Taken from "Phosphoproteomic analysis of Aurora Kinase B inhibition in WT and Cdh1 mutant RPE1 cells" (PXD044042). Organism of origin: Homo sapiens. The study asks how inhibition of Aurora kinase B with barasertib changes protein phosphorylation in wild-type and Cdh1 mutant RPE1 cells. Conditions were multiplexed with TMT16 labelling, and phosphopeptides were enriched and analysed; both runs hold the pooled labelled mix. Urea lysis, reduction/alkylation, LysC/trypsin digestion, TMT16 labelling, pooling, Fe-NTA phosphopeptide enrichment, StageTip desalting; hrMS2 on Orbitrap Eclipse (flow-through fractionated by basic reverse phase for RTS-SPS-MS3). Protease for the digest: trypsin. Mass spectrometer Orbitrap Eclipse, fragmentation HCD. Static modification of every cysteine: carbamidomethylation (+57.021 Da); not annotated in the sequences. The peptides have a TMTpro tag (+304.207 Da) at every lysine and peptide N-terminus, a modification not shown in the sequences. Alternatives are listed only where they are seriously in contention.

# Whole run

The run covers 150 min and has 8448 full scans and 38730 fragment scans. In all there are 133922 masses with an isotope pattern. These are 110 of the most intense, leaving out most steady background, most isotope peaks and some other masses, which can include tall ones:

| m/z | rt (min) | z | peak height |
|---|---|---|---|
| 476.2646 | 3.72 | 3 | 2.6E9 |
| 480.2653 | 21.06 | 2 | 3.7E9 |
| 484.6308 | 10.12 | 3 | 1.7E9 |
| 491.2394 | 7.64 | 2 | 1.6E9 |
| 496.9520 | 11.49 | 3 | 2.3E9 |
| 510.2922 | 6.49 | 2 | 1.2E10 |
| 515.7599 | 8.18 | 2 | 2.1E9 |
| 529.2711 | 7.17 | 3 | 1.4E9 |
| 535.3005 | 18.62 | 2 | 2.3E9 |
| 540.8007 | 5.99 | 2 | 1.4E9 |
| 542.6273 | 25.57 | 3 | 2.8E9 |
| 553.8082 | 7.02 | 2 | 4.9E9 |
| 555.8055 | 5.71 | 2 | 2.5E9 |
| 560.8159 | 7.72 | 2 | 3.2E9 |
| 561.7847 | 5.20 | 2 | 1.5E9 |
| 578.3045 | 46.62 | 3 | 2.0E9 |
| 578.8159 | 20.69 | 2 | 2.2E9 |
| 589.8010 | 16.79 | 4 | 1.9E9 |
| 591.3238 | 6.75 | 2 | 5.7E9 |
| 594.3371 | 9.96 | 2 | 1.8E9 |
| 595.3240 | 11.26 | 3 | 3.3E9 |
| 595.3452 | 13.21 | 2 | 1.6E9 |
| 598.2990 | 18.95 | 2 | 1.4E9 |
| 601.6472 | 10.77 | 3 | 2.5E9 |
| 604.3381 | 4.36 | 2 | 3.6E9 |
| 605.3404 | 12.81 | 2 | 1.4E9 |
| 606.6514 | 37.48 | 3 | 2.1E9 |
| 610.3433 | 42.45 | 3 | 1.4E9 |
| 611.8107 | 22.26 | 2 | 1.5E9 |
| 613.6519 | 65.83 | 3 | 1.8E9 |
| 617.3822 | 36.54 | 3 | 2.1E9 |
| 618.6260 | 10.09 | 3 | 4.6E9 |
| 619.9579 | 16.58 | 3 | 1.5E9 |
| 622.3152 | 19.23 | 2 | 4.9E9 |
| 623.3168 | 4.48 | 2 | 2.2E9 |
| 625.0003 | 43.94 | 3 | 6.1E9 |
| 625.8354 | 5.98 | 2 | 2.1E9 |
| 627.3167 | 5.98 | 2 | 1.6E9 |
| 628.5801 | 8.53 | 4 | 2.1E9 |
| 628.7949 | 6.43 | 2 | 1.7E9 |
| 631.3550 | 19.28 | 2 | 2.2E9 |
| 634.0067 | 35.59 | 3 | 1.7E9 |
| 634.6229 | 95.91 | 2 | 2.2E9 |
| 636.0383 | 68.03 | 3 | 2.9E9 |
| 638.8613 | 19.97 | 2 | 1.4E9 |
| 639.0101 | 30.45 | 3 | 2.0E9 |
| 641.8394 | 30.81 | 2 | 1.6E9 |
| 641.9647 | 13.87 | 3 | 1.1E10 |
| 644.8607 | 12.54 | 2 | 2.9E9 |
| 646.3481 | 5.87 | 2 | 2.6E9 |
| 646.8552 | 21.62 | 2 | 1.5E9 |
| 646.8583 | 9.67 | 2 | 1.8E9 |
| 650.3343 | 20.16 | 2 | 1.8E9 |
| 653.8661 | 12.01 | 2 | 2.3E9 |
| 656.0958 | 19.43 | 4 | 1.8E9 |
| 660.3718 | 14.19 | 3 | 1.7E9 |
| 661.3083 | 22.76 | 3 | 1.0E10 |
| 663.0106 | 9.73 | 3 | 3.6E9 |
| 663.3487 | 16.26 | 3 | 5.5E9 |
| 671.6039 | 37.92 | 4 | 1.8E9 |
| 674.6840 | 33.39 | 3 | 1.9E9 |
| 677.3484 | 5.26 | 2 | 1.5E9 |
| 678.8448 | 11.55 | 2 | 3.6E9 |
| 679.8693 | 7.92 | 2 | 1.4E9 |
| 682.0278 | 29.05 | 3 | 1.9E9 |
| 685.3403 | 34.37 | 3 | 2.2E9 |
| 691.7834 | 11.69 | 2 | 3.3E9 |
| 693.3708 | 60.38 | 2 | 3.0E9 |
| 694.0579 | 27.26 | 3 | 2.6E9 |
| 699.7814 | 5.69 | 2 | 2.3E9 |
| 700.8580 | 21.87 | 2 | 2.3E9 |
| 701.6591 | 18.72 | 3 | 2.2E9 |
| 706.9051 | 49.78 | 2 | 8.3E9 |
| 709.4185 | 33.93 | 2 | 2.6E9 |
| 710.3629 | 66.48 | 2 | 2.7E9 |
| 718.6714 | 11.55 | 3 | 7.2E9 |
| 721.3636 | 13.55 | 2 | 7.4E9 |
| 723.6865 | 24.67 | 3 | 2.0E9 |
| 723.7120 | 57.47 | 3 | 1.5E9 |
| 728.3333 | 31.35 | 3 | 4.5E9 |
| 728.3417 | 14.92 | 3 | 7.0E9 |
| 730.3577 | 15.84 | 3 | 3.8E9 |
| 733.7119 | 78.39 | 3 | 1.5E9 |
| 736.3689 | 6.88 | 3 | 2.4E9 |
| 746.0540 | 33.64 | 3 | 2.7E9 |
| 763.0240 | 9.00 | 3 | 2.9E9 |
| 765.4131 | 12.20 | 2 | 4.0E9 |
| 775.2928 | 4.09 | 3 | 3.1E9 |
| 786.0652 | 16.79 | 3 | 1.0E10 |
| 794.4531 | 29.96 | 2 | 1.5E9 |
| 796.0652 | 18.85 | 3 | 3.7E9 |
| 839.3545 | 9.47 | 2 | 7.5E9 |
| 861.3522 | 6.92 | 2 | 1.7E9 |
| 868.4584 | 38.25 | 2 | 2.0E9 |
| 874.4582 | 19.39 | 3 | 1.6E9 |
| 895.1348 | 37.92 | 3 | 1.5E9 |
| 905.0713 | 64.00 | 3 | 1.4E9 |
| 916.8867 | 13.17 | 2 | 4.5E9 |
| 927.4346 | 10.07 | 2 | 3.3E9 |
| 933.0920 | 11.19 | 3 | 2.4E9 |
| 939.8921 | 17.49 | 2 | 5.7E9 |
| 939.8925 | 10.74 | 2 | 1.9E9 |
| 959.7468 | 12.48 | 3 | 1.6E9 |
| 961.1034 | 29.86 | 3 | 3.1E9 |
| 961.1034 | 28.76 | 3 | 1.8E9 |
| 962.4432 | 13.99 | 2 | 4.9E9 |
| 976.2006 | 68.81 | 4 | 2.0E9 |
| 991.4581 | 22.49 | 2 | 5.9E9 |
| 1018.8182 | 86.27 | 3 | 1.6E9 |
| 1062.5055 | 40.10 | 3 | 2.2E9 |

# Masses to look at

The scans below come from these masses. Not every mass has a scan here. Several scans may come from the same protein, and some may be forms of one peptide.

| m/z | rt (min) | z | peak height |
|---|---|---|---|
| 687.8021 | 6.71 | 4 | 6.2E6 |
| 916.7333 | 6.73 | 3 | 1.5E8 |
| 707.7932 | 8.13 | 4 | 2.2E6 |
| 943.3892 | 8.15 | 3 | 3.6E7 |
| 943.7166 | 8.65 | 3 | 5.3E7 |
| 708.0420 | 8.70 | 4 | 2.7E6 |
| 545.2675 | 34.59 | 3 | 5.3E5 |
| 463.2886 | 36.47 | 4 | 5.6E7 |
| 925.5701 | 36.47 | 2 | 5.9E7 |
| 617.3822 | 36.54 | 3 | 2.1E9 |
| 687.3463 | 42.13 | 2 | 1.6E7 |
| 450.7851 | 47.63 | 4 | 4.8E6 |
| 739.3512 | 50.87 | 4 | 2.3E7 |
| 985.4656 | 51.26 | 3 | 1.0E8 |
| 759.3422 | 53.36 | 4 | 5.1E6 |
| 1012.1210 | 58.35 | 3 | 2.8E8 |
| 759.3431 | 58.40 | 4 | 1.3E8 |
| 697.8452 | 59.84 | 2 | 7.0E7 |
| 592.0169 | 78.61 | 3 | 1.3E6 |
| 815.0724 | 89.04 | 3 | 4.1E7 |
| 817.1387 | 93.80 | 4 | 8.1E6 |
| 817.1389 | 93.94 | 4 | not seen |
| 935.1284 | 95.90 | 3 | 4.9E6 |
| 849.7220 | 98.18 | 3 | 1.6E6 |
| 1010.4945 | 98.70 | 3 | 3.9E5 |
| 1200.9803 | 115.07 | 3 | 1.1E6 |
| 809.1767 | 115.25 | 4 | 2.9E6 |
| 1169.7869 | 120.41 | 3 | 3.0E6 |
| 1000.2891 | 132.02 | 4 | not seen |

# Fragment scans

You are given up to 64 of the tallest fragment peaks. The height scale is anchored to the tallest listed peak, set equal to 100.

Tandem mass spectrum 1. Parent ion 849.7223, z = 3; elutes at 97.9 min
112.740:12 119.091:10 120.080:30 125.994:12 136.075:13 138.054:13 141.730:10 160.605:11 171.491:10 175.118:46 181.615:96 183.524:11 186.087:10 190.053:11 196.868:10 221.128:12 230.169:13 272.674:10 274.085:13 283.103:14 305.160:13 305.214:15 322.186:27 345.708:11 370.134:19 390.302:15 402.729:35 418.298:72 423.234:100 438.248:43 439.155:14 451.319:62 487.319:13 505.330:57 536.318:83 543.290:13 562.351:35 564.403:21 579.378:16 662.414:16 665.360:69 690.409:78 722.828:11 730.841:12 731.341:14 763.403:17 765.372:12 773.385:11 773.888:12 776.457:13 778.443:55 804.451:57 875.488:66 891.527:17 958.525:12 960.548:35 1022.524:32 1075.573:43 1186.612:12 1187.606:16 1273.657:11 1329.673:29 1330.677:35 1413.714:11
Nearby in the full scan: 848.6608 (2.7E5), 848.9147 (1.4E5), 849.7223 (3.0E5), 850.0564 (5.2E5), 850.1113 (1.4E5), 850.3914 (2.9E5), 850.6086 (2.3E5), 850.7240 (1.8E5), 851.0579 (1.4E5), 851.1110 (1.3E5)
Fragment annotation: 175.12 (y1 +R), 322.19 (y2 +F), 423.23 (y3 +T), 536.32 (y4 +I), 665.36 (y5 +E), 778.44 (y6 +L), 891.53 (y7 +L), 418.30 (b1 +L), 505.33 (b2 +S), 562.35 (b3 +G), 690.41 (b4 +Q), 804.45 (b5 +N), 875.49 (b6 +A), 1022.52 (b7 +M[Oxidation]), 305.16 (y2-NH3), 960.55 (y8-H3PO4), 1075.57 (y9-H3PO4), 487.32 (b2-H2O), 958.53 (b7-CH4SO), 390.30 (a1), 662.41 (a4), 776.46 (a5), 186.09 (int(GQ)), 120.08 (Imm-F), 305.21 (intact tag)
Likeliest peptide: LSGQNAM[Oxidation]GS[Phospho]QDS[Phospho]LLEITFR - near certain, 99%

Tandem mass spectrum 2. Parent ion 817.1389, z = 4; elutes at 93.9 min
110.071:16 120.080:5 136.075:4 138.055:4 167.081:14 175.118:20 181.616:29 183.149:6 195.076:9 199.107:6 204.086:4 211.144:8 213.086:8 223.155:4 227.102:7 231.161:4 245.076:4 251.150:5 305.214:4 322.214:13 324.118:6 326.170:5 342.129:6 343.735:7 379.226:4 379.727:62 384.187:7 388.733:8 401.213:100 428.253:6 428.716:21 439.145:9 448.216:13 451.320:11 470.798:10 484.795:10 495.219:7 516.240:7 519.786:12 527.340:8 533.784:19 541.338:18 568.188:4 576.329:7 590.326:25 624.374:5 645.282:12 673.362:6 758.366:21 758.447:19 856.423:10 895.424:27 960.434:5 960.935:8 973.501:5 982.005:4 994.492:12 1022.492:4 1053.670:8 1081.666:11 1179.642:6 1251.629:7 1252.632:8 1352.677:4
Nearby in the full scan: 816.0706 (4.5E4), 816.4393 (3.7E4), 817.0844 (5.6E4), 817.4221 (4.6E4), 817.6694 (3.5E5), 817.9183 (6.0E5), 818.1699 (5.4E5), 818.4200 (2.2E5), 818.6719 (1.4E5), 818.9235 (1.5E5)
Fragment annotation: 175.12 (y1 +R), 401.21 (y3 +PE), 516.24 (y4 +D), 645.28 (y5 +E), 758.37 (y6 +L), 895.42 (y7 +H), 448.22 (y7²⁺), 994.49 (y8 +V), 1251.63 (y11 +GSL), 1352.68 (y12 +T), 231.16 (b1²⁺ +R), 856.42 (b4 +LS[Phospho]D), 428.72 (b4²⁺), 533.78 (b6²⁺ +PL), 1179.64 (b7 +L), 590.33 (b7²⁺), 384.19 (y3-NH3), 322.21 (b3-H3PO4²⁺), 758.45 (b4-H3PO4), 379.73 (b4-H3PO4²⁺), 428.25 (b5-H3PO4²⁺), 484.80 (b6-H3PO4²⁺), 1081.67 (b7-H3PO4), 541.34 (b7-H3PO4²⁺), 673.36 (b9-H3PO4²⁺), 183.15 (int(PL-CO)), 199.11 (int(PE-CO)), 211.14 (int(PL)), 213.09 (int(DP)), 223.16 (int(HL-CO)), 227.10 (int(PE)), 245.08 (int(ED)), 251.15 (int(HL)), 324.12 (int(PED-H2O)), 326.17 (int(DPL)), 342.13 (int(PED)), 495.22 (int(HLED)), 110.07 (Imm-H), 305.21 (intact tag), 1252.63 (y11+i)
Likeliest peptide: RLS[Phospho]DPLLPS[Phospho]PEDETGSLVHLEDPER - near certain, 99%

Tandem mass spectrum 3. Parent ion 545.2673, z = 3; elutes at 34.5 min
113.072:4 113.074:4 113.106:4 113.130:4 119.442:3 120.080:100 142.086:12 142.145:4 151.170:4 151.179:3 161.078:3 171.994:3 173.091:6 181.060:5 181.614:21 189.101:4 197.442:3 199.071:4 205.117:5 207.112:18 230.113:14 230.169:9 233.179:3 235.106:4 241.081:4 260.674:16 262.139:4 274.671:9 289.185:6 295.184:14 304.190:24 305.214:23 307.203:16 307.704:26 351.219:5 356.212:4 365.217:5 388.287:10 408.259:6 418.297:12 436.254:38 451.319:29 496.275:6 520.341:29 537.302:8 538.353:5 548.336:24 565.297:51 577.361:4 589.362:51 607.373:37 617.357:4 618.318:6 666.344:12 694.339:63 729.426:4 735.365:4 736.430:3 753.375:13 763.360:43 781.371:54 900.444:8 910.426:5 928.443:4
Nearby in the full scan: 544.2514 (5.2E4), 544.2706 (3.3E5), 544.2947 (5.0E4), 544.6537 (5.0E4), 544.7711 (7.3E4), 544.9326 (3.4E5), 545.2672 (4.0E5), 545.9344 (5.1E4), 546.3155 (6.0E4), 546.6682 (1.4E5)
Fragment annotation: 451.32 (y1 +K), 618.32 (y2 +S[Phospho]), 436.25 (b1 +M), 565.30 (b2 +E), 694.34 (b3 +E), 781.37 (b4 +S), 928.44 (b5 +F), 520.34 (y2-H3PO4), 260.67 (y2-H3PO4²⁺), 607.37 (y3-H3PO4), 304.19 (y3-H3PO4²⁺), 763.36 (b4-H2O), 910.43 (b5-H2O), 408.26 (a1), 537.30 (a2), 666.34 (a3), 753.38 (a4), 900.44 (a5), 207.11 (int(SF-CO)), 235.11 (int(SF)), 120.08 (Imm-F), 305.21 (intact tag)
Likeliest peptide: MEESFSS[Phospho]K isolated at M+1 - very likely, 95%

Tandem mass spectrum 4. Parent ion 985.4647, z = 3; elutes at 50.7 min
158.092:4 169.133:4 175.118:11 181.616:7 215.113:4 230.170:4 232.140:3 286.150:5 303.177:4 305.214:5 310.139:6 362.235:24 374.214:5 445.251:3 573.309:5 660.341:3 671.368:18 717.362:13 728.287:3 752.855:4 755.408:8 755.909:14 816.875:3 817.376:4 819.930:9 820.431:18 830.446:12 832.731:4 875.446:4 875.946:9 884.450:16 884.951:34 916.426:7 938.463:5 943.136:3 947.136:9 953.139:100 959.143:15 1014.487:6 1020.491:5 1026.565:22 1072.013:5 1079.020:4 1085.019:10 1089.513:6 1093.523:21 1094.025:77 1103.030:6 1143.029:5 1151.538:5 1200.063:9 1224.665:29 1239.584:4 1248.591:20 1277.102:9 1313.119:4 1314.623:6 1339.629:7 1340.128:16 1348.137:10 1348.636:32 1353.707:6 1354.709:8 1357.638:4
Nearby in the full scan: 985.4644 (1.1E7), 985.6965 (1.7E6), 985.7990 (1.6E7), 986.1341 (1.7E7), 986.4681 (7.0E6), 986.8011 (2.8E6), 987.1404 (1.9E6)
Fragment annotation: 175.12 (y1 +R), 232.14 (y2 +G), 303.18 (y3 +A), 374.21 (y4 +A), 445.25 (y5 +A), 573.31 (y7 +GA), 660.34 (y8 +S), 717.36 (y9 +G), 830.45 (y10 +L), 1026.57 (y12 +PV), 1224.67 (y14 +PT), 1353.71 (y15 +E), 755.41 (y16²⁺ +R), 819.93 (y17²⁺ +E), 884.45 (y18²⁺ +E), 362.24 (b1 +G), 671.37 (b4 +PPD), 158.09 (y1-NH3), 215.11 (y2-NH3), 286.15 (y3-NH3), 875.45 (y18-H2O²⁺), 1093.52 (y22-H3PO4²⁺), 1089.51 (b8-H3PO4), 816.88 (b12-H3PO4²⁺), 310.14 (int(PPD)), 305.21 (intact tag), 755.91 (y16²⁺+i), 817.38 (b12-H3PO4²⁺+i), 820.43 (y17²⁺+i), 884.95 (y18²⁺+i), 1354.71 (y15+i)
Likeliest peptide: GPPDFS[Phospho]SDEEREPTPVLGSGAAAAGR - toss-up, 60%; alternatively GPPDFSS[Phospho]DEEREPTPVLGSGAAAAGR - toss-up, 40%
Positional isomers that this scan does not fully resolve.

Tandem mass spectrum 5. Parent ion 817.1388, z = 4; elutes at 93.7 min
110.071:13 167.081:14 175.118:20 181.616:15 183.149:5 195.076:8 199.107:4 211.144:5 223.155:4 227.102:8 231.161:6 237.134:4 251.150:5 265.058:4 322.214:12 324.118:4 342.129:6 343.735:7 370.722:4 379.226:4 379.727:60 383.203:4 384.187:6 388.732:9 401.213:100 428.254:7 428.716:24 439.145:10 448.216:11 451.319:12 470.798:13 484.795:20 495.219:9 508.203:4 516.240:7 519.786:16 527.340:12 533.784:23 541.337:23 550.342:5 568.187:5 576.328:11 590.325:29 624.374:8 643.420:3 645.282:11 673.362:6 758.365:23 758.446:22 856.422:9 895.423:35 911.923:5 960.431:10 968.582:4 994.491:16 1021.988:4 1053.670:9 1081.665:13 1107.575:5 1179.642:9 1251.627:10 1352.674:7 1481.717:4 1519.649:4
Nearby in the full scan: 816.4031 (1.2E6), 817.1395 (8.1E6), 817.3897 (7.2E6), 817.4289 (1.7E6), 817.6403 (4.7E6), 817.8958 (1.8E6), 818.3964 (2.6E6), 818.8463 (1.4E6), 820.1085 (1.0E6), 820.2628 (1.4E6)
Same precursor as scan 2 and at about the same time. Shared peaks include scan 2's y4, y5, y6, y7, y7²⁺, y8, y11 and y12.
Fragment annotation: 175.12 (y1 +R), 401.21 (y3 +PE), 516.24 (y4 +D), 645.28 (y5 +E), 758.37 (y6 +L), 895.42 (y7 +H), 448.22 (y7²⁺), 994.49 (y8 +V), 1107.58 (y9 +L), 1251.63 (y11 +GS), 1352.67 (y12 +T), 1481.72 (y13 +E), 911.92 (y16²⁺ +PED), 231.16 (b1²⁺ +R), 856.42 (b4 +LS[Phospho]D), 428.72 (b4²⁺), 533.78 (b6²⁺ +PL), 1179.64 (b7 +L), 590.33 (b7²⁺), 383.20 (y3-H2O), 384.19 (y3-NH3), 643.42 (b3-H3PO4), 322.21 (b3-H3PO4²⁺), 758.45 (b4-H3PO4), 379.73 (b4-H3PO4²⁺), 428.25 (b5-H3PO4²⁺), 968.58 (b6-H3PO4), 484.80 (b6-H3PO4²⁺), 1081.67 (b7-H3PO4), 541.34 (b7-H3PO4²⁺), 673.36 (b9-H3PO4²⁺), 183.15 (int(PL-CO)), 199.11 (int(PE-CO)), 211.14 (int(PL)), 223.16 (int(HL-CO)), 227.10 (int(PE)), 237.13 (int(VH)), 251.15 (int(HL)), 265.06 (int(PS[Phospho])), 324.12 (int(PED-H2O)), 342.13 (int(PED)), 495.22 (int(HLED)), 110.07 (Imm-H)
Likeliest peptide: RLS[Phospho]DPLLPS[Phospho]PEDETGSLVHLEDPER - near certain, 99%

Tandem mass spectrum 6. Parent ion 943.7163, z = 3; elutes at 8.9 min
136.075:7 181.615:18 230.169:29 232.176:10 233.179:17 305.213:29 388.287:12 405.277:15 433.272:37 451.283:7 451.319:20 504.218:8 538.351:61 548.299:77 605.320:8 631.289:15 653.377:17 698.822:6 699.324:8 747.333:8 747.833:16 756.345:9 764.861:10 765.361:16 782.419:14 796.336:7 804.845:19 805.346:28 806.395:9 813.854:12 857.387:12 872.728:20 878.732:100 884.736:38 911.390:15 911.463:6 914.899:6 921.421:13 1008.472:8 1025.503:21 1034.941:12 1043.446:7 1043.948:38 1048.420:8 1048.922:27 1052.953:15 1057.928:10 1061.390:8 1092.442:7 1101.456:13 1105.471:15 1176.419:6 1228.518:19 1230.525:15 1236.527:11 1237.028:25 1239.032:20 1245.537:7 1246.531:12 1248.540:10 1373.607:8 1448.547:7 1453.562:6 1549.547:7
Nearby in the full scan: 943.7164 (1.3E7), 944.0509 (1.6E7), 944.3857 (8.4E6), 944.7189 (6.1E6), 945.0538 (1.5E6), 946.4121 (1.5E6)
Fragment annotation: 451.32 (y1 +K), 538.35 (y2 +S), 653.38 (y3 +D), 782.42 (y4 +E), 911.46 (y5 +E), 1025.50 (y6 +N), 813.85 (y10²⁺), 433.27 (b1 +Q), 548.30 (b2 +N[Deamidated]), 605.32 (b3 +G), 1008.47 (y6-NH3), 1453.56 (y9-NH3), 804.85 (y10-H2O²⁺), 1092.44 (y16-H3PO4²⁺), 1105.47 (b8-H3PO4), 631.29 (b9-H3PO4²⁺), 405.28 (a1), 136.08 (Imm-Y), 305.21 (intact tag), 805.35 (y10-H2O²⁺+i)
Likeliest peptide: QN[Deamidated]GS[Phospho]NDSDRY[Phospho]SDNEEDSK - very likely, 90%

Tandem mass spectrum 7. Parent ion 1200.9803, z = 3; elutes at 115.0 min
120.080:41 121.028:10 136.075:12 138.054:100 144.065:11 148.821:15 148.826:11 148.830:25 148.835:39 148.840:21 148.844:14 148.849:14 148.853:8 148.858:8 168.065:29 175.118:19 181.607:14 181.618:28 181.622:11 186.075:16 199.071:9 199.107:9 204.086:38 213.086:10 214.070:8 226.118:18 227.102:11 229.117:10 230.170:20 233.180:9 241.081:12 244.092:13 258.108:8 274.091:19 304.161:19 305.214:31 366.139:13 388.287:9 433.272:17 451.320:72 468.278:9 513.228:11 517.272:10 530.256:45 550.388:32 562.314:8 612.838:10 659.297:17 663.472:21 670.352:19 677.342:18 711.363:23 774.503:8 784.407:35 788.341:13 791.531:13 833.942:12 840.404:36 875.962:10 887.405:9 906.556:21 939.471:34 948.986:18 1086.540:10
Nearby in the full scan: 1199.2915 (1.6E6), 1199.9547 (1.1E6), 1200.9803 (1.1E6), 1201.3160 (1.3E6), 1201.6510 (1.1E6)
Fragment annotation: 451.32 (y1 +K), 550.39 (y2 +V), 663.47 (y3 +L), 791.53 (y4 +Q), 906.56 (y5 +D), 433.27 (b1 +Q), 562.31 (b2 +E), 677.34 (b3 +D), 612.84 (b5²⁺ +KD), 670.35 (b6²⁺ +D), 784.41 (b8²⁺ +LD), 833.94 (b9²⁺ +V), 948.99 (b11²⁺ +TE), 774.50 (y4-NH3), 305.21 (intact tag)
Likeliest peptide: QEDKDDLDVTELTNEDLLDQLVK - near certain, 99%

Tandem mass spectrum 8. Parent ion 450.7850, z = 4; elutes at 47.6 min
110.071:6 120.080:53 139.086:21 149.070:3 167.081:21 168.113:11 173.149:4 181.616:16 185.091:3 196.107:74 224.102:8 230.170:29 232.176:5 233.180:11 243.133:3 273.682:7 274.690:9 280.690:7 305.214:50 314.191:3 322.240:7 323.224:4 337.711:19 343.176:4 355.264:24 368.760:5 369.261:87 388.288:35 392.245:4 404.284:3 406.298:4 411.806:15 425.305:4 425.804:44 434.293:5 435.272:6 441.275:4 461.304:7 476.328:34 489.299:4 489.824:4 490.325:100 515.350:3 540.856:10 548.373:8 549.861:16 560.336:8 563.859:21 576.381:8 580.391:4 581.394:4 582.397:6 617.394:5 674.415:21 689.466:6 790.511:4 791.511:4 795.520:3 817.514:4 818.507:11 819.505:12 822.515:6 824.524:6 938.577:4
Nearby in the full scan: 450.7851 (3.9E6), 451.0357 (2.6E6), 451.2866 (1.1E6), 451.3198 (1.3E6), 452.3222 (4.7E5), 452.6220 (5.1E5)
Fragment annotation: 548.37 (y2 +PK), 274.69 (y2²⁺), 617.39 (y3 +S[Dehydrated]), 674.42 (y4 +G), 337.71 (y4²⁺), 369.26 (b1²⁺ +K), 425.80 (b2²⁺ +L), 490.33 (b3²⁺ +E), 563.86 (b4²⁺ +F), 434.29 (y1-NH3), 224.10 (int(GS[Dehydrated]P)), 120.08 (Imm-F), 305.21 (intact tag)
Likeliest peptide: KLEFGS[Dehydrated]PK - very likely, 90%

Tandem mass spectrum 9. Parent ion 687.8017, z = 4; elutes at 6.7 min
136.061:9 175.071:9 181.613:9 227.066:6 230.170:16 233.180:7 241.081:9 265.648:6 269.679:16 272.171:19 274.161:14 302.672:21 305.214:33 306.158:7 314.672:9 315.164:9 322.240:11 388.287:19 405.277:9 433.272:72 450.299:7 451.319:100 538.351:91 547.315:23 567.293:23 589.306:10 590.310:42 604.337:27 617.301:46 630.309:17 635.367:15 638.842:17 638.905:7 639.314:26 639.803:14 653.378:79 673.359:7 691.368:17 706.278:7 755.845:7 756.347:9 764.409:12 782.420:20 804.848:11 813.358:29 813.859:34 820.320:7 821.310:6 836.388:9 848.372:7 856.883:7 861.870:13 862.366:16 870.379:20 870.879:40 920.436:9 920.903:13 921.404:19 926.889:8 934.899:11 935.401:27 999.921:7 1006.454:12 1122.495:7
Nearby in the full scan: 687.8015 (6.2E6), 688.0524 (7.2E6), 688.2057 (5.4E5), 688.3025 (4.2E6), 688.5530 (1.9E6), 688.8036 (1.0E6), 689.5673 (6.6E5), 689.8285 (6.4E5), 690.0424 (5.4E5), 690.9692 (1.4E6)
Relative to scan 6, this peptide measures about 80.95 Da lighter. The peaks in common include that scan's b1, y1, y2, y3 and y4.
Fragment annotation: 451.32 (y1 +K), 538.35 (y2 +S), 269.68 (y2²⁺), 653.38 (y3 +D), 782.42 (y4 +E), 433.27 (b1 +Q), 547.32 (b2 +N), 604.34 (b3 +G), 691.37 (b4 +S), 920.44 (b6 +ND), 1122.50 (b8 +SD), 639.80 (b9²⁺ +R), 635.37 (y3-H2O), 764.41 (y4-H2O), 862.37 (y11-H2O²⁺), 673.36 (b4-H2O), 755.85 (b11-H3PO4²⁺), 813.36 (b12-H3PO4²⁺), 870.38 (b13-H3PO4²⁺), 934.90 (b14-H3PO4²⁺), 405.28 (a1), 305.21 (intact tag), 756.35 (b11-H3PO4²⁺+i), 813.86 (b12-H3PO4²⁺+i), 870.88 (b13-H3PO4²⁺+i)
Likeliest peptide: QNGSNDSDRYS[Phospho]DNEEDSK - near certain, 98%

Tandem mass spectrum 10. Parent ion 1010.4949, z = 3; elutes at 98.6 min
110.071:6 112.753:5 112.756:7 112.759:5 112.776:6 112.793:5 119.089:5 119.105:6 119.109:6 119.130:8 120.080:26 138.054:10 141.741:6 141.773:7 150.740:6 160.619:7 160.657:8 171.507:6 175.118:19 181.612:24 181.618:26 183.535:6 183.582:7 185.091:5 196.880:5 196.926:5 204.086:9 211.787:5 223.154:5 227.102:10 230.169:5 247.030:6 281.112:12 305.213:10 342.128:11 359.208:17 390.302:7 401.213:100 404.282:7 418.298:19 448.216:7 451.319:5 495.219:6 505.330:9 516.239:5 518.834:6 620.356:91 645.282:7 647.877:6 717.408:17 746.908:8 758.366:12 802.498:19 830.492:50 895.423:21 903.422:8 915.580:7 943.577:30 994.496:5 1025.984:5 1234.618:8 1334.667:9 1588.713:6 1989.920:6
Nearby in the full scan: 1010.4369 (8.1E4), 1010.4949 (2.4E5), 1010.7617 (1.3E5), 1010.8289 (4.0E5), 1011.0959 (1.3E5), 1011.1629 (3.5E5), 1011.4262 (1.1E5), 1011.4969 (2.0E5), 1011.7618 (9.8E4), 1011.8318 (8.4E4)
Fragment annotation: 175.12 (y1 +R), 401.21 (y3 +PE), 516.24 (y4 +D), 645.28 (y5 +E), 758.37 (y6 +L), 895.42 (y7 +H), 448.22 (y7²⁺), 994.50 (y8 +V), 418.30 (b1 +L), 505.33 (b2 +S), 620.36 (b3 +D), 717.41 (b4 +P), 830.49 (b5 +L), 943.58 (b6 +L), 1334.67 (y12-H3PO4), 390.30 (a1), 802.50 (a5), 915.58 (a6), 185.09 (int(PS)), 227.10 (int(PE)), 342.13 (int(PED)), 495.22 (int(HLED)), 110.07 (Imm-H), 305.21 (intact tag)
Likeliest peptide: LSDPLLPSPEDETGS[Phospho]LVHLEDPER - toss-up, 45%; alternatively LSDPLLPS[Phospho]PEDETGSLVHLEDPER - long shot, 30%; alternatively LSDPLLPSPEDET[Phospho]GSLVHLEDPER - long shot, 20%
Positional isomers that this scan does not fully resolve.

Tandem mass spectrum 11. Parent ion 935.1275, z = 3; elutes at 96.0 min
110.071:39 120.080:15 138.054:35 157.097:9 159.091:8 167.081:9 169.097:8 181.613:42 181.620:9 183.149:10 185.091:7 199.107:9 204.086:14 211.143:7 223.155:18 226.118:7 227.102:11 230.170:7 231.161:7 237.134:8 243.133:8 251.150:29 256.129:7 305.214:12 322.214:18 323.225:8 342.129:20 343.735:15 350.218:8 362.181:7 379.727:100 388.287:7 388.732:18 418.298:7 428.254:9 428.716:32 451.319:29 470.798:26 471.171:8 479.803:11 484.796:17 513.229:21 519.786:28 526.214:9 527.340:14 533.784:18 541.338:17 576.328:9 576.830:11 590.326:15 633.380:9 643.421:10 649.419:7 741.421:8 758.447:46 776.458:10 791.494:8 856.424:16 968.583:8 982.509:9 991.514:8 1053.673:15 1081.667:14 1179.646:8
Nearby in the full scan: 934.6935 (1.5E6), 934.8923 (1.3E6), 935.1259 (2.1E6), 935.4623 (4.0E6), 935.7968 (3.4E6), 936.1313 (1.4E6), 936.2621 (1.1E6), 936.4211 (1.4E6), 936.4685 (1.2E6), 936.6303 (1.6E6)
Relative to scan 5, the neutral mass is about 462.17 Da lighter. The peaks in common include that scan's b1²⁺, b4, b4²⁺, b6²⁺, b7 and b7²⁺.
Fragment annotation: 513.23 (y4), 231.16 (b1²⁺ +R), 856.42 (b4 +LS[Phospho]D), 428.72 (b4²⁺), 533.78 (b6²⁺ +PL), 1179.65 (b7 +L), 590.33 (b7²⁺), 643.42 (b3-H3PO4), 322.21 (b3-H3PO4²⁺), 758.45 (b4-H3PO4), 379.73 (b4-H3PO4²⁺), 428.25 (b5-H3PO4²⁺), 968.58 (b6-H3PO4), 484.80 (b6-H3PO4²⁺), 1081.67 (b7-H3PO4), 541.34 (b7-H3PO4²⁺), 633.38 (b9-H3PO4²⁺), 157.10 (int(PS-CO)), 167.08 (int(PS-H2O)), 183.15 (int(PL-CO)), 185.09 (int(PS)), 199.11 (int(PE-CO)), 211.14 (int(PL)), 223.16 (int(HL-CO)), 227.10 (int(PE)), 237.13 (int(VH)), 243.13 (int(LE)), 251.15 (int(HL)), 342.13 (int(PED)), 350.22 (int(LVH)), 471.17 (int(PEDE)), 526.21 (int(PSPED)), 110.07 (Imm-H), 305.21 (intact tag)
Likeliest peptide: RLS[Phospho]DPLLPSPEDETGSLVHLED - very likely, 90%

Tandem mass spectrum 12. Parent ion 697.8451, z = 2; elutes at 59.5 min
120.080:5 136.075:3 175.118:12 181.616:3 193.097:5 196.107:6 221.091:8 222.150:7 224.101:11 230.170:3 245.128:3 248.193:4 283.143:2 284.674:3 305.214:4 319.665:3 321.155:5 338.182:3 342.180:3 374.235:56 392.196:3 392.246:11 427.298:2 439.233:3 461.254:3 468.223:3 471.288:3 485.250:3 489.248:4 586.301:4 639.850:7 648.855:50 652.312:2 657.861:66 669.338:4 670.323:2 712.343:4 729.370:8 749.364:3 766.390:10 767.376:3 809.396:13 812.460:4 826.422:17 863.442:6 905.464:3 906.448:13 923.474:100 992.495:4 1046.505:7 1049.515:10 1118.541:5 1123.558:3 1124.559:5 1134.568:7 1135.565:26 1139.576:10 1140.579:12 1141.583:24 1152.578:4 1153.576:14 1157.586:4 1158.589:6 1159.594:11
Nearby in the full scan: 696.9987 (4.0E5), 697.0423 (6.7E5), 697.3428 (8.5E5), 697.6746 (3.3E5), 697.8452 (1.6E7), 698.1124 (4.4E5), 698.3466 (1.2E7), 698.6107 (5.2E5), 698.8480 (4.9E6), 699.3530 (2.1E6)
Fragment annotation: 175.12 (y1 +R), 338.18 (y2 +Y), 485.25 (y3 +F), 729.37 (y5 +PF), 826.42 (y6 +P), 923.47 (y7 +P), 321.16 (y2-NH3), 468.22 (y3-NH3), 712.34 (y5-NH3), 809.40 (y6-NH3), 906.45 (y7-NH3), 471.29 (b2-H3PO4), 812.46 (b5-H3PO4), 648.86 (parent-H3PO4²⁺), 342.18 (int(PPF)), 392.20 (int(PFF)), 439.23 (int(PPPF)), 489.25 (int(PPFF)), 586.30 (int(PPPFF)), 652.31 (int(PPFFY)), 749.36 (int(PPPFFY)), 120.08 (Imm-F), 136.08 (Imm-Y), 305.21 (intact tag)
Likeliest peptide: S[Phospho]PPPFFYR - near certain, 99%

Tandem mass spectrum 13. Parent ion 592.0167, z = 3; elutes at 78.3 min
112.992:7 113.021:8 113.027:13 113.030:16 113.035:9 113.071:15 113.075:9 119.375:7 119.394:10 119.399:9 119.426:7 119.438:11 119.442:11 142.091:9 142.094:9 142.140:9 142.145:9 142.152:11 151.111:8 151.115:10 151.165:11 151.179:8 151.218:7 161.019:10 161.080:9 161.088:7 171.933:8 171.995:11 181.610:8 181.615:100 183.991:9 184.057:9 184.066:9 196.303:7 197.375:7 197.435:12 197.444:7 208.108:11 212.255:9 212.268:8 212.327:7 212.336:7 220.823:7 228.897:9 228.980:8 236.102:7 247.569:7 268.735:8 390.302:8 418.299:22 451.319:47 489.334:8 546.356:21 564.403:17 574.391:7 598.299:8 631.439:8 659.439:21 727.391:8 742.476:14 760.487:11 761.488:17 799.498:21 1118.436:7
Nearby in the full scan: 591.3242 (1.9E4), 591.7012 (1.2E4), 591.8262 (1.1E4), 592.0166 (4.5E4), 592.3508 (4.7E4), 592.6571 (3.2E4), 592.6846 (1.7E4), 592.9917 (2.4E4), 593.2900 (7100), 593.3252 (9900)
Fragment annotation: 451.32 (y1 +K), 564.40 (y2 +L), 418.30 (b1 +L), 489.33 (b2 +A), 546.36 (b3 +G), 659.44 (b4 +L), 760.49 (b5 +T), 742.48 (b5-H2O), 390.30 (a1)
Likeliest peptide: LAGLTVSS[Phospho]PLK - likely, 75%; alternatively LAGLTVS[Phospho]SPLK - long shot, 25%
Positional isomers that this scan does not fully resolve.

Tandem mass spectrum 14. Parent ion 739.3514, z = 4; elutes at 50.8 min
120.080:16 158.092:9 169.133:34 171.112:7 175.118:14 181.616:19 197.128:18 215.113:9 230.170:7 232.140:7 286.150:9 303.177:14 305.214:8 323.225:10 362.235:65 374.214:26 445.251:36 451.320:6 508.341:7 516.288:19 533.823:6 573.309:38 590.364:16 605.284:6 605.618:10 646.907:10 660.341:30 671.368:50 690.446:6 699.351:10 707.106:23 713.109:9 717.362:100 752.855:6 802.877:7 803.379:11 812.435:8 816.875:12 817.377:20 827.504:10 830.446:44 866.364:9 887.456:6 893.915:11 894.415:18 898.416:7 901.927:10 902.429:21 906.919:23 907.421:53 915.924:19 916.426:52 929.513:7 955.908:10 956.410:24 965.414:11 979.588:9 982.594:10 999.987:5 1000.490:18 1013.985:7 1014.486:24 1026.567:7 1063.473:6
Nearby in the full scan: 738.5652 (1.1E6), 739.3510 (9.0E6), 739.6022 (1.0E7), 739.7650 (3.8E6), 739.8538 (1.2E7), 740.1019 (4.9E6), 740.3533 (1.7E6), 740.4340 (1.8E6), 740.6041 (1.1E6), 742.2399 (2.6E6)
Fragment annotation: 175.12 (y1 +R), 232.14 (y2 +G), 303.18 (y3 +A), 374.21 (y4 +A), 445.25 (y5 +A), 516.29 (y6 +A), 573.31 (y7 +G), 660.34 (y8 +S), 717.36 (y9 +G), 830.45 (y10 +L), 929.51 (y11 +V), 1026.57 (y12 +P), 362.24 (b1 +G), 671.37 (b4 +PPD), 158.09 (y1-NH3), 215.11 (y2-NH3), 286.15 (y3-NH3), 699.35 (y9-H2O), 812.44 (y10-H2O), 887.46 (b6-H3PO4), 816.88 (b12-H3PO4²⁺), 915.92 (b14-H3PO4²⁺), 955.91 (b14-H2O²⁺), 1013.99 (b16-H3PO4²⁺), 169.13 (int(PV-CO)), 171.11 (int(LG)), 197.13 (int(PV)), 120.08 (Imm-F), 305.21 (intact tag), 817.38 (b12-H3PO4²⁺+i)
Likeliest peptide: GPPDFS[Phospho]SDEEREPTPVLGSGAAAAGR - likely, 65%; alternatively GPPDFSS[Phospho]DEEREPTPVLGSGAAAAGR - long shot, 25%
Positional isomers that this scan does not fully resolve.

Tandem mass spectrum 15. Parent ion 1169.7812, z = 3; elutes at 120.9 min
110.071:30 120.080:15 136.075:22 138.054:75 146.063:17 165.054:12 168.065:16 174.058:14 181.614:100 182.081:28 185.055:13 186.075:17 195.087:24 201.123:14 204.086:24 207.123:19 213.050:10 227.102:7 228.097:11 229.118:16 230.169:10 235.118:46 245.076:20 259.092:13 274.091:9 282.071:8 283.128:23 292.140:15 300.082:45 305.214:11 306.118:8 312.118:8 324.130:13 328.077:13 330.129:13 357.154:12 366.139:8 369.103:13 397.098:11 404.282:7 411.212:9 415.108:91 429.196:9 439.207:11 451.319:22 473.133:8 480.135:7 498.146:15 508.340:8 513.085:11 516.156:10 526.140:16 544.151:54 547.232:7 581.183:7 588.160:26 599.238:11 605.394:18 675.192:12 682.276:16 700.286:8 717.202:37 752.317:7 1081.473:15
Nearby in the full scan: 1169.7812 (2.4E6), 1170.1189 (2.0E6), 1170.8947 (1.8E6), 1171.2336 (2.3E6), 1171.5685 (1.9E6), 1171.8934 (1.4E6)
Fragment annotation: no ion series assigned
Likeliest peptide: none found

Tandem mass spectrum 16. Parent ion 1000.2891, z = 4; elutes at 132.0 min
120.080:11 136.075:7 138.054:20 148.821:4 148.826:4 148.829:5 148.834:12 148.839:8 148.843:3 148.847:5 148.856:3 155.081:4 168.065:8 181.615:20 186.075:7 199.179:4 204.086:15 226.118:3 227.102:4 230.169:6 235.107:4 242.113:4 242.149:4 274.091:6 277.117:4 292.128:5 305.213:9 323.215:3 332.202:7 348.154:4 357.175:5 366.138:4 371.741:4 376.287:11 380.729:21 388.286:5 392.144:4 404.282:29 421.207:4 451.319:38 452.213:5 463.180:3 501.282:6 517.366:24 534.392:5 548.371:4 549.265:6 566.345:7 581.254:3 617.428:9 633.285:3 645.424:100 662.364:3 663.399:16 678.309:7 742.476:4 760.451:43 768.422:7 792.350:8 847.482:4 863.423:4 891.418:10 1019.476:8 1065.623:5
Fragment annotation: 451.32 (y1 +K), 566.35 (y2 +D), 663.40 (y3 +P), 332.20 (y3²⁺), 760.45 (y4 +P), 380.73 (y4²⁺), 847.48 (y5 +S), 501.28 (y7²⁺ +PG), 404.28 (b1 +V), 517.37 (b2 +L), 645.42 (b3 +Q), 742.48 (b4 +P), 1065.62 (b7 +PPE), 376.29 (a1), 617.43 (a3), 155.08 (int(PG)), 226.12 (int(QP)), 227.10 (int(PE)), 235.11 (int(YA)), 242.11 (int(PGS)), 242.15 (int(LQ)), 277.12 (int(FE)), 292.13 (int(QY)), 348.15 (int(FEA)), 357.18 (int(AGLD)), 392.14 (int(DFE)), 421.21 (int(PPPE)), 452.21 (int(PPEQ)), 463.18 (int(DFEA)), 549.27 (int(PPPEQ)), 581.25 (int(PPEQE)), 678.31 (int(PPPEQE)), 120.08 (Imm-F), 136.08 (Imm-Y), 305.21 (intact tag)
Likeliest peptide: VLQPPPEQENVQYAGLDFEAILLQPGSPPDK - very likely, 90%

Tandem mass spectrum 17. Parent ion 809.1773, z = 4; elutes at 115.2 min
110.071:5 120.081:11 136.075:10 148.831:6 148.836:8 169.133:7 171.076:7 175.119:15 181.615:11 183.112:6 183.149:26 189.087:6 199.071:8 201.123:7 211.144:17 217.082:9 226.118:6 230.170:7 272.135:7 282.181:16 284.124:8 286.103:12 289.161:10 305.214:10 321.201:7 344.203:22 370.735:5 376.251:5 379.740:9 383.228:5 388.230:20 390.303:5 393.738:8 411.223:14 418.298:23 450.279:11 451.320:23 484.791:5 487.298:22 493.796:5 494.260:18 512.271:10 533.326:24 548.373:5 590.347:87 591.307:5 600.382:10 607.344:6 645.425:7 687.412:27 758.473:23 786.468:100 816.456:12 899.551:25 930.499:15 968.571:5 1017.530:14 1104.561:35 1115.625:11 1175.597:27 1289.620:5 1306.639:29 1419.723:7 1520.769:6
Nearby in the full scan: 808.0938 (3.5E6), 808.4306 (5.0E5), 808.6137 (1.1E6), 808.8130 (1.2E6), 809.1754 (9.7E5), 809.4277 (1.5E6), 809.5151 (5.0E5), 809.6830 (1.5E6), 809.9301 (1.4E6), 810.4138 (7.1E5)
Fragment annotation: 175.12 (y1 +R), 289.16 (y2 +N), 388.23 (y3 +V), 487.30 (y4 +V), 600.38 (y5 +L), 816.46 (y7 +ES), 930.50 (y8 +N), 1017.53 (y9 +S), 1104.56 (y10 +S), 1175.60 (y11 +A), 1306.64 (y12 +M), 1419.72 (y13 +I), 1520.77 (y14 +T), 418.30 (b1 +I), 533.33 (b2 +D), 590.35 (b3 +G), 786.47 (b5 +PV), 899.55 (b6 +I), 1115.63 (b8 +SE), 272.14 (y2-NH3), 1289.62 (y12-NH3), 968.57 (b7-H2O), 390.30 (a1), 758.47 (a5), 171.08 (int(ST-H2O)), 183.11 (int(IS-H2O)), 183.15 (int(PI-CO)), 189.09 (int(ST)), 199.07 (int(SE-H2O)), 201.12 (int(IS)), 211.14 (int(PI)), 217.08 (int(SE)), 282.18 (int(PIA)), 383.23 (int(TPIA)), 411.22 (int(PIAE)), 512.27 (int(PIAET)), 305.21 (intact tag)
Likeliest peptide: IDGPVISESTPIAETIMASSNESLVVNR - near certain, 99%

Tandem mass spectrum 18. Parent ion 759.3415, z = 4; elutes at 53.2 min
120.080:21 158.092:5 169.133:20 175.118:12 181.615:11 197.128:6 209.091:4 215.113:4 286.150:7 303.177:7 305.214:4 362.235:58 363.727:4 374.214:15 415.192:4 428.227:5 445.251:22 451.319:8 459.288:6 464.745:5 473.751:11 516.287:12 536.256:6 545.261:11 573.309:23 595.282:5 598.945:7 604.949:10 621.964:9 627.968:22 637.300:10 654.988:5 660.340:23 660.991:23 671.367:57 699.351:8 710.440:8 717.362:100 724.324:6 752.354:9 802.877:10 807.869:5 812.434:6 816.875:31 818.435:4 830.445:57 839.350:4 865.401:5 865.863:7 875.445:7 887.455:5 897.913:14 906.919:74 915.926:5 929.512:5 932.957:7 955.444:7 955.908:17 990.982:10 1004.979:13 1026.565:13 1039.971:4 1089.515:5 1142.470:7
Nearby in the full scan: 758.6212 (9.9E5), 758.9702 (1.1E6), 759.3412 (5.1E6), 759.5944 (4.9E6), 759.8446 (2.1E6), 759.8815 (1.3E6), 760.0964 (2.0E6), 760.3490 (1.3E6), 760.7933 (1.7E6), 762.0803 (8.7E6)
Fragment annotation: 175.12 (y1 +R), 303.18 (y3 +AG), 374.21 (y4 +A), 445.25 (y5 +A), 516.29 (y6 +A), 573.31 (y7 +G), 660.34 (y8 +S), 717.36 (y9 +G), 830.45 (y10 +L), 929.51 (y11 +V), 1026.57 (y12 +P), 362.24 (b1 +G), 459.29 (b2 +P), 671.37 (b4 +PD), 818.44 (b5 +F), 865.86 (b12²⁺), 158.09 (y1-NH3), 215.11 (y2-NH3), 286.15 (y3-NH3), 428.23 (y5-NH3), 699.35 (y9-H2O), 812.43 (y10-H2O), 595.28 (y13-H2O²⁺), 875.45 (y18-H3PO4²⁺), 915.93 (y18-NH3²⁺), 932.96 (y19-H3PO4²⁺), 887.46 (b6-H3PO4), 1089.52 (b8-H3PO4), 752.35 (b11-H3PO4²⁺), 816.88 (b12-H3PO4²⁺), 865.40 (b13-H3PO4²⁺), 955.91 (b14-H3PO4²⁺), 169.13 (int(PV-CO)), 197.13 (int(PV)), 415.19 (int(EER)), 120.08 (Imm-F), 305.21 (intact tag)
Likeliest peptide: GPPDFS[Phospho]SDEEREPT[Phospho]PVLGSGAAAAGR - toss-up, 60%; alternatively GPPDFSS[Phospho]DEEREPT[Phospho]PVLGSGAAAAGR - toss-up, 40%
Positional isomers that this scan does not fully resolve.

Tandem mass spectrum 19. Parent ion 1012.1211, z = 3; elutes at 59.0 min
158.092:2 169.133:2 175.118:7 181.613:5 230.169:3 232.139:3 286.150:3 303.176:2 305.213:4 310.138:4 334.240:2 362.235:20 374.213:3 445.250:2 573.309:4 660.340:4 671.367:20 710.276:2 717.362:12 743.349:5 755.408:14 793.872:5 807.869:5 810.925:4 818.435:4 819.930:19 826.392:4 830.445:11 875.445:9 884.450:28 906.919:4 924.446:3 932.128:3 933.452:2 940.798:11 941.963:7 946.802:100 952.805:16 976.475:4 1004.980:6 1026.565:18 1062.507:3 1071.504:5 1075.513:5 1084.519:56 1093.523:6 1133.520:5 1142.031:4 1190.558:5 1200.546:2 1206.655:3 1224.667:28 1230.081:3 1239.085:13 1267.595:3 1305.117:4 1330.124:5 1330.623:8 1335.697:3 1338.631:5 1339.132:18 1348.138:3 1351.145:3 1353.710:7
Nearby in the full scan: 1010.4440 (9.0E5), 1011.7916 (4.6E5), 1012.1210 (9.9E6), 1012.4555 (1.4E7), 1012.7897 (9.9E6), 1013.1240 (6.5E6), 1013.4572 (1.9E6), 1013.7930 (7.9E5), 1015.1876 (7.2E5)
Fragment annotation: 175.12 (y1 +R), 232.14 (y2 +G), 303.18 (y3 +A), 374.21 (y4 +A), 445.25 (y5 +A), 573.31 (y7 +GA), 660.34 (y8 +S), 717.36 (y9 +G), 830.45 (y10 +L), 1026.57 (y12 +PV), 1224.67 (y14 +PT), 1353.71 (y15 +E), 755.41 (y16²⁺ +R), 819.93 (y17²⁺ +E), 884.45 (y18²⁺ +E), 941.96 (y19²⁺ +D), 362.24 (b1 +G), 671.37 (b4 +PPD), 818.44 (b5 +F), 158.09 (y1-NH3), 286.15 (y3-NH3), 1206.66 (y14-H2O), 1335.70 (y15-H2O), 810.93 (y17-H2O²⁺), 875.45 (y18-H2O²⁺), 933.45 (y19-NH3²⁺), 976.48 (y20-H3PO4²⁺), 334.24 (a1), 310.14 (int(PPD)), 305.21 (intact tag)
Likeliest peptide: GPPDFS[Phospho]S[Phospho]DEEREPTPVLGSGAAAAGR - near certain, 99%

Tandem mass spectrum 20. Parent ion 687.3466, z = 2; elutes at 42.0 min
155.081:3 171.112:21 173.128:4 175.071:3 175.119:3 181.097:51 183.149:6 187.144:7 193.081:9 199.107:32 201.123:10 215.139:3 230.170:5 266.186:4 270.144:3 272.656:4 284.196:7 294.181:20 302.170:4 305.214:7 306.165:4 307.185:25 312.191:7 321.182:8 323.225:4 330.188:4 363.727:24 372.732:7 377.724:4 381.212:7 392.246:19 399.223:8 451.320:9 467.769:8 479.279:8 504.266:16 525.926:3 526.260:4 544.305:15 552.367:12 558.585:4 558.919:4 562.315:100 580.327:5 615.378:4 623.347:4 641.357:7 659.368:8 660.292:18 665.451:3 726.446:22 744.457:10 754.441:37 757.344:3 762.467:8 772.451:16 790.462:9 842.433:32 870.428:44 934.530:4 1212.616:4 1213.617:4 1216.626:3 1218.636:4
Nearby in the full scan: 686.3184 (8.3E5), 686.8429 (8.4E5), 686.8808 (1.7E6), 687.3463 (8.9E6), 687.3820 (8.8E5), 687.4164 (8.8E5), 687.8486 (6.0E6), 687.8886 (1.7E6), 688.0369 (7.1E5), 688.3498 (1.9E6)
Fragment annotation: 193.08 (y2 +SS), 306.17 (y3 +I), 504.27 (y5 +PT), 392.25 (b1 +S), 479.28 (b2 +S), 660.29 (b3 +T[Phospho]), 757.34 (b4 +P), 870.43 (b5 +L), 175.07 (y2-H2O), 562.32 (b3-H3PO4), 659.37 (b4-H3PO4), 772.45 (b5-H3PO4), 842.43 (a5), 294.18 (int(LPT-H2O)), 302.17 (int(TIS)), 312.19 (int(LPT)), 399.22 (int(PTIS)), 305.21 (intact tag)
Likeliest peptide: SST[Phospho]PLPTISS - near certain, 98%

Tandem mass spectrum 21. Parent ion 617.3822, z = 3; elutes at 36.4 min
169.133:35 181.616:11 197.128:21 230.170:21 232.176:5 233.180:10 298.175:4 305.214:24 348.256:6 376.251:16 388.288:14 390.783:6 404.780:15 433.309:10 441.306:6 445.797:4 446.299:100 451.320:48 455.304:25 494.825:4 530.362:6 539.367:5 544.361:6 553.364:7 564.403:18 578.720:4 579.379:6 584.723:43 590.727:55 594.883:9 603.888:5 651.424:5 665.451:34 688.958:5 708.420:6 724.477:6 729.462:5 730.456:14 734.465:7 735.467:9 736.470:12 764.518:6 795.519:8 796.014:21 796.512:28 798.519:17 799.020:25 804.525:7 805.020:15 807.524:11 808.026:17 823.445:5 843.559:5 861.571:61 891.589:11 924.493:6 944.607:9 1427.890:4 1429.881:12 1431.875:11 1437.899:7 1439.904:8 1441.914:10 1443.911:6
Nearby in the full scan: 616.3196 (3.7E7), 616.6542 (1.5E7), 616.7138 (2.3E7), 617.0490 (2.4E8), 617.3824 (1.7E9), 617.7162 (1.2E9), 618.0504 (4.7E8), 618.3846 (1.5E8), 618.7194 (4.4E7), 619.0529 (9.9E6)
Fragment annotation: 451.32 (y1 +K), 564.40 (y2 +L), 665.45 (y3 +T), 764.52 (y4 +V), 861.57 (y5 +P), 376.25 (b1 +A), 404.78 (b2²⁺ +K), 433.31 (y1-H2O), 843.56 (y5-H2O), 944.61 (y6-H3PO4), 688.96 (y7-H3PO4²⁺), 891.59 (b3-H3PO4), 446.30 (b3-H3PO4²⁺), 494.83 (b4-H3PO4²⁺), 544.36 (b5-H3PO4²⁺), 594.88 (b6-H3PO4²⁺), 651.42 (b7-H3PO4²⁺), 348.26 (a1), 584.72 (parent-H3PO4³⁺), 169.13 (int(PV-CO)), 197.13 (int(PV)), 298.18 (int(PVT)), 305.21 (intact tag)
Likeliest peptide: AKT[Phospho]PVTLK - near certain, 99%

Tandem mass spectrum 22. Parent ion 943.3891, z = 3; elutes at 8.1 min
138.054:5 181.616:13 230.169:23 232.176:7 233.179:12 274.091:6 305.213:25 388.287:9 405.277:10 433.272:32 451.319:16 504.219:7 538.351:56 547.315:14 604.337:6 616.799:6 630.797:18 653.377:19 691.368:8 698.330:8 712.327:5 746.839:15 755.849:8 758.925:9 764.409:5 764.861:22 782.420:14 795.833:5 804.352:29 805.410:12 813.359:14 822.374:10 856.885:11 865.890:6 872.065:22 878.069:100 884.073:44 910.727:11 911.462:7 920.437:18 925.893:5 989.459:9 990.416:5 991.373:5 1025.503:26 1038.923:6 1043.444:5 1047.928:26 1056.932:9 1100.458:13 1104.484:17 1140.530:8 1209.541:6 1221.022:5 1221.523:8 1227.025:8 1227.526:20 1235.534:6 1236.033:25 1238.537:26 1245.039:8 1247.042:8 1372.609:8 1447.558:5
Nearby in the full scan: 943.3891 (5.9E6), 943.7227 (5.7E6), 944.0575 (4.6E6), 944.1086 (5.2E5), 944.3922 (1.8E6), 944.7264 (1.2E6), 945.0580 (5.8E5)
Relative to scan 9, the neutral mass is about 79.97 Da heavier. Shared peaks include that scan's b2, b3, b4, b6, y1, y2, y3 and y4.
Fragment annotation: 451.32 (y1 +K), 538.35 (y2 +S), 653.38 (y3 +D), 782.42 (y4 +E), 911.46 (y5 +E), 1025.50 (y6 +N), 1140.53 (y7 +D), 433.27 (b1 +Q), 547.32 (b2 +N), 604.34 (b3 +G), 691.37 (b4 +S), 805.41 (b5 +N), 920.44 (b6 +D), 764.41 (y4-H2O), 1209.54 (y8-H3PO4), 1372.61 (y9-H3PO4), 764.86 (y10-H3PO4²⁺), 822.37 (y11-H3PO4²⁺), 989.46 (b7-H3PO4), 1104.48 (b8-H3PO4), 630.80 (b9-H3PO4²⁺), 712.33 (b10-H3PO4²⁺), 795.83 (b11-H3PO4²⁺), 405.28 (a1), 910.73 (parent-H3PO4³⁺), 305.21 (intact tag)
Likeliest peptide: QNGSNDS[Phospho]DRYS[Phospho]DNEEDSK - near certain, 99%

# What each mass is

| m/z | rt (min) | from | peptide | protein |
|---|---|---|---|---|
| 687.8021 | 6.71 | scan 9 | QNGSNDSDRYS[Phospho]DNEEDSK | TMPO |
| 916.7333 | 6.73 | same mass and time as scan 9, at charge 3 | QNGSNDSDRYS[Phospho]DNEEDSK | TMPO |
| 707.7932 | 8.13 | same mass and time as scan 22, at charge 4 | QNGSNDS[Phospho]DRYS[Phospho]DNEEDSK | TMPO |
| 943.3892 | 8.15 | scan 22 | QNGSNDS[Phospho]DRYS[Phospho]DNEEDSK | TMPO |
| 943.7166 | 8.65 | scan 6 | QN[Deamidated]GS[Phospho]NDSDRY[Phospho]SDNEEDSK | TMPO |
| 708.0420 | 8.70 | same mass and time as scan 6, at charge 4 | QN[Deamidated]GS[Phospho]NDSDRY[Phospho]SDNEEDSK | TMPO |
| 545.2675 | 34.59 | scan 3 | MEESFSS[Phospho]K isolated at M+1 | TMPO |
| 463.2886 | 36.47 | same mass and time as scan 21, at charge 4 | AKT[Phospho]PVTLK | TMPO |
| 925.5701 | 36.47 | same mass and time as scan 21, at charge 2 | AKT[Phospho]PVTLK | TMPO |
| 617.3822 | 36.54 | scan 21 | AKT[Phospho]PVTLK | TMPO |
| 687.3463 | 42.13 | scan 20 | SST[Phospho]PLPTISS | TMPO |
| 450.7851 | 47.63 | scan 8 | KLEFGS[Dehydrated]PK | SSH1 |
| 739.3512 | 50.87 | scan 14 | GPPDFS[Phospho]SDEEREPTPVLGSGAAAAGR (site uncertain) | TMPO |
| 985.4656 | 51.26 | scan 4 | GPPDFS[Phospho]SDEEREPTPVLGSGAAAAGR (site uncertain) | TMPO |
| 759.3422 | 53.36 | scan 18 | GPPDFS[Phospho]SDEEREPT[Phospho]PVLGSGAAAAGR (site uncertain) | TMPO |
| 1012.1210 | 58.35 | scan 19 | GPPDFS[Phospho]S[Phospho]DEEREPTPVLGSGAAAAGR | TMPO |
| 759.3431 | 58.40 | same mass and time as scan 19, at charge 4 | GPPDFS[Phospho]S[Phospho]DEEREPTPVLGSGAAAAGR | TMPO |
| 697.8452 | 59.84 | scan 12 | S[Phospho]PPPFFYR | SSH1 |
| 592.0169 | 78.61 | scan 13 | LAGLTVSS[Phospho]PLK (site uncertain) | SSH1 |
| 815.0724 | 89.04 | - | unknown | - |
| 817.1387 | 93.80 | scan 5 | RLS[Phospho]DPLLPS[Phospho]PEDETGSLVHLEDPER | SSH1 |
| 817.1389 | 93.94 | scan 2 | RLS[Phospho]DPLLPS[Phospho]PEDETGSLVHLEDPER | SSH1 |
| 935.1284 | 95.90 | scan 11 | RLS[Phospho]DPLLPSPEDETGSLVHLED | SSH1 |
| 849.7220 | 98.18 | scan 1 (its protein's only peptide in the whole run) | LSGQNAM[Oxidation]GS[Phospho]QDS[Phospho]LLEITFR | NOS1AP (rests on one peptide) |
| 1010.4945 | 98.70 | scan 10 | LSDPLLPSPEDETGS[Phospho]LVHLEDPER (site uncertain) | SSH1 |
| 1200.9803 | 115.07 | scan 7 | QEDKDDLDVTELTNEDLLDQLVK | TMPO |
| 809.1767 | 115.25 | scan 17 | IDGPVISESTPIAETIMASSNESLVVNR | TMPO |
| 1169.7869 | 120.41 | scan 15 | unknown | - |
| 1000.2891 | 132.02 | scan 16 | VLQPPPEQENVQYAGLDFEAILLQPGSPPDK | APEH |

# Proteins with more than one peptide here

- Scans 2, 5, 8, 10, 11, 12 and 13: 6 peptides of Protein phosphatase Slingshot homolog 1 (SSH1, Q8WYL5). These scans cover residues 513-537, 571-578, 897-904 and 964-974 of its 1049 residues.
- Scans 3, 4, 6, 7, 9, 14, 17, 18, 19, 20, 21 and 22: 7 peptides of Lamina-associated polypeptide 2, isoforms beta/gamma (TMPO, P42167). These scans cover residues 61-86, 104-126, 158-167, 174-191, 206-213, 270-297 and 382-389 of its 454 residues.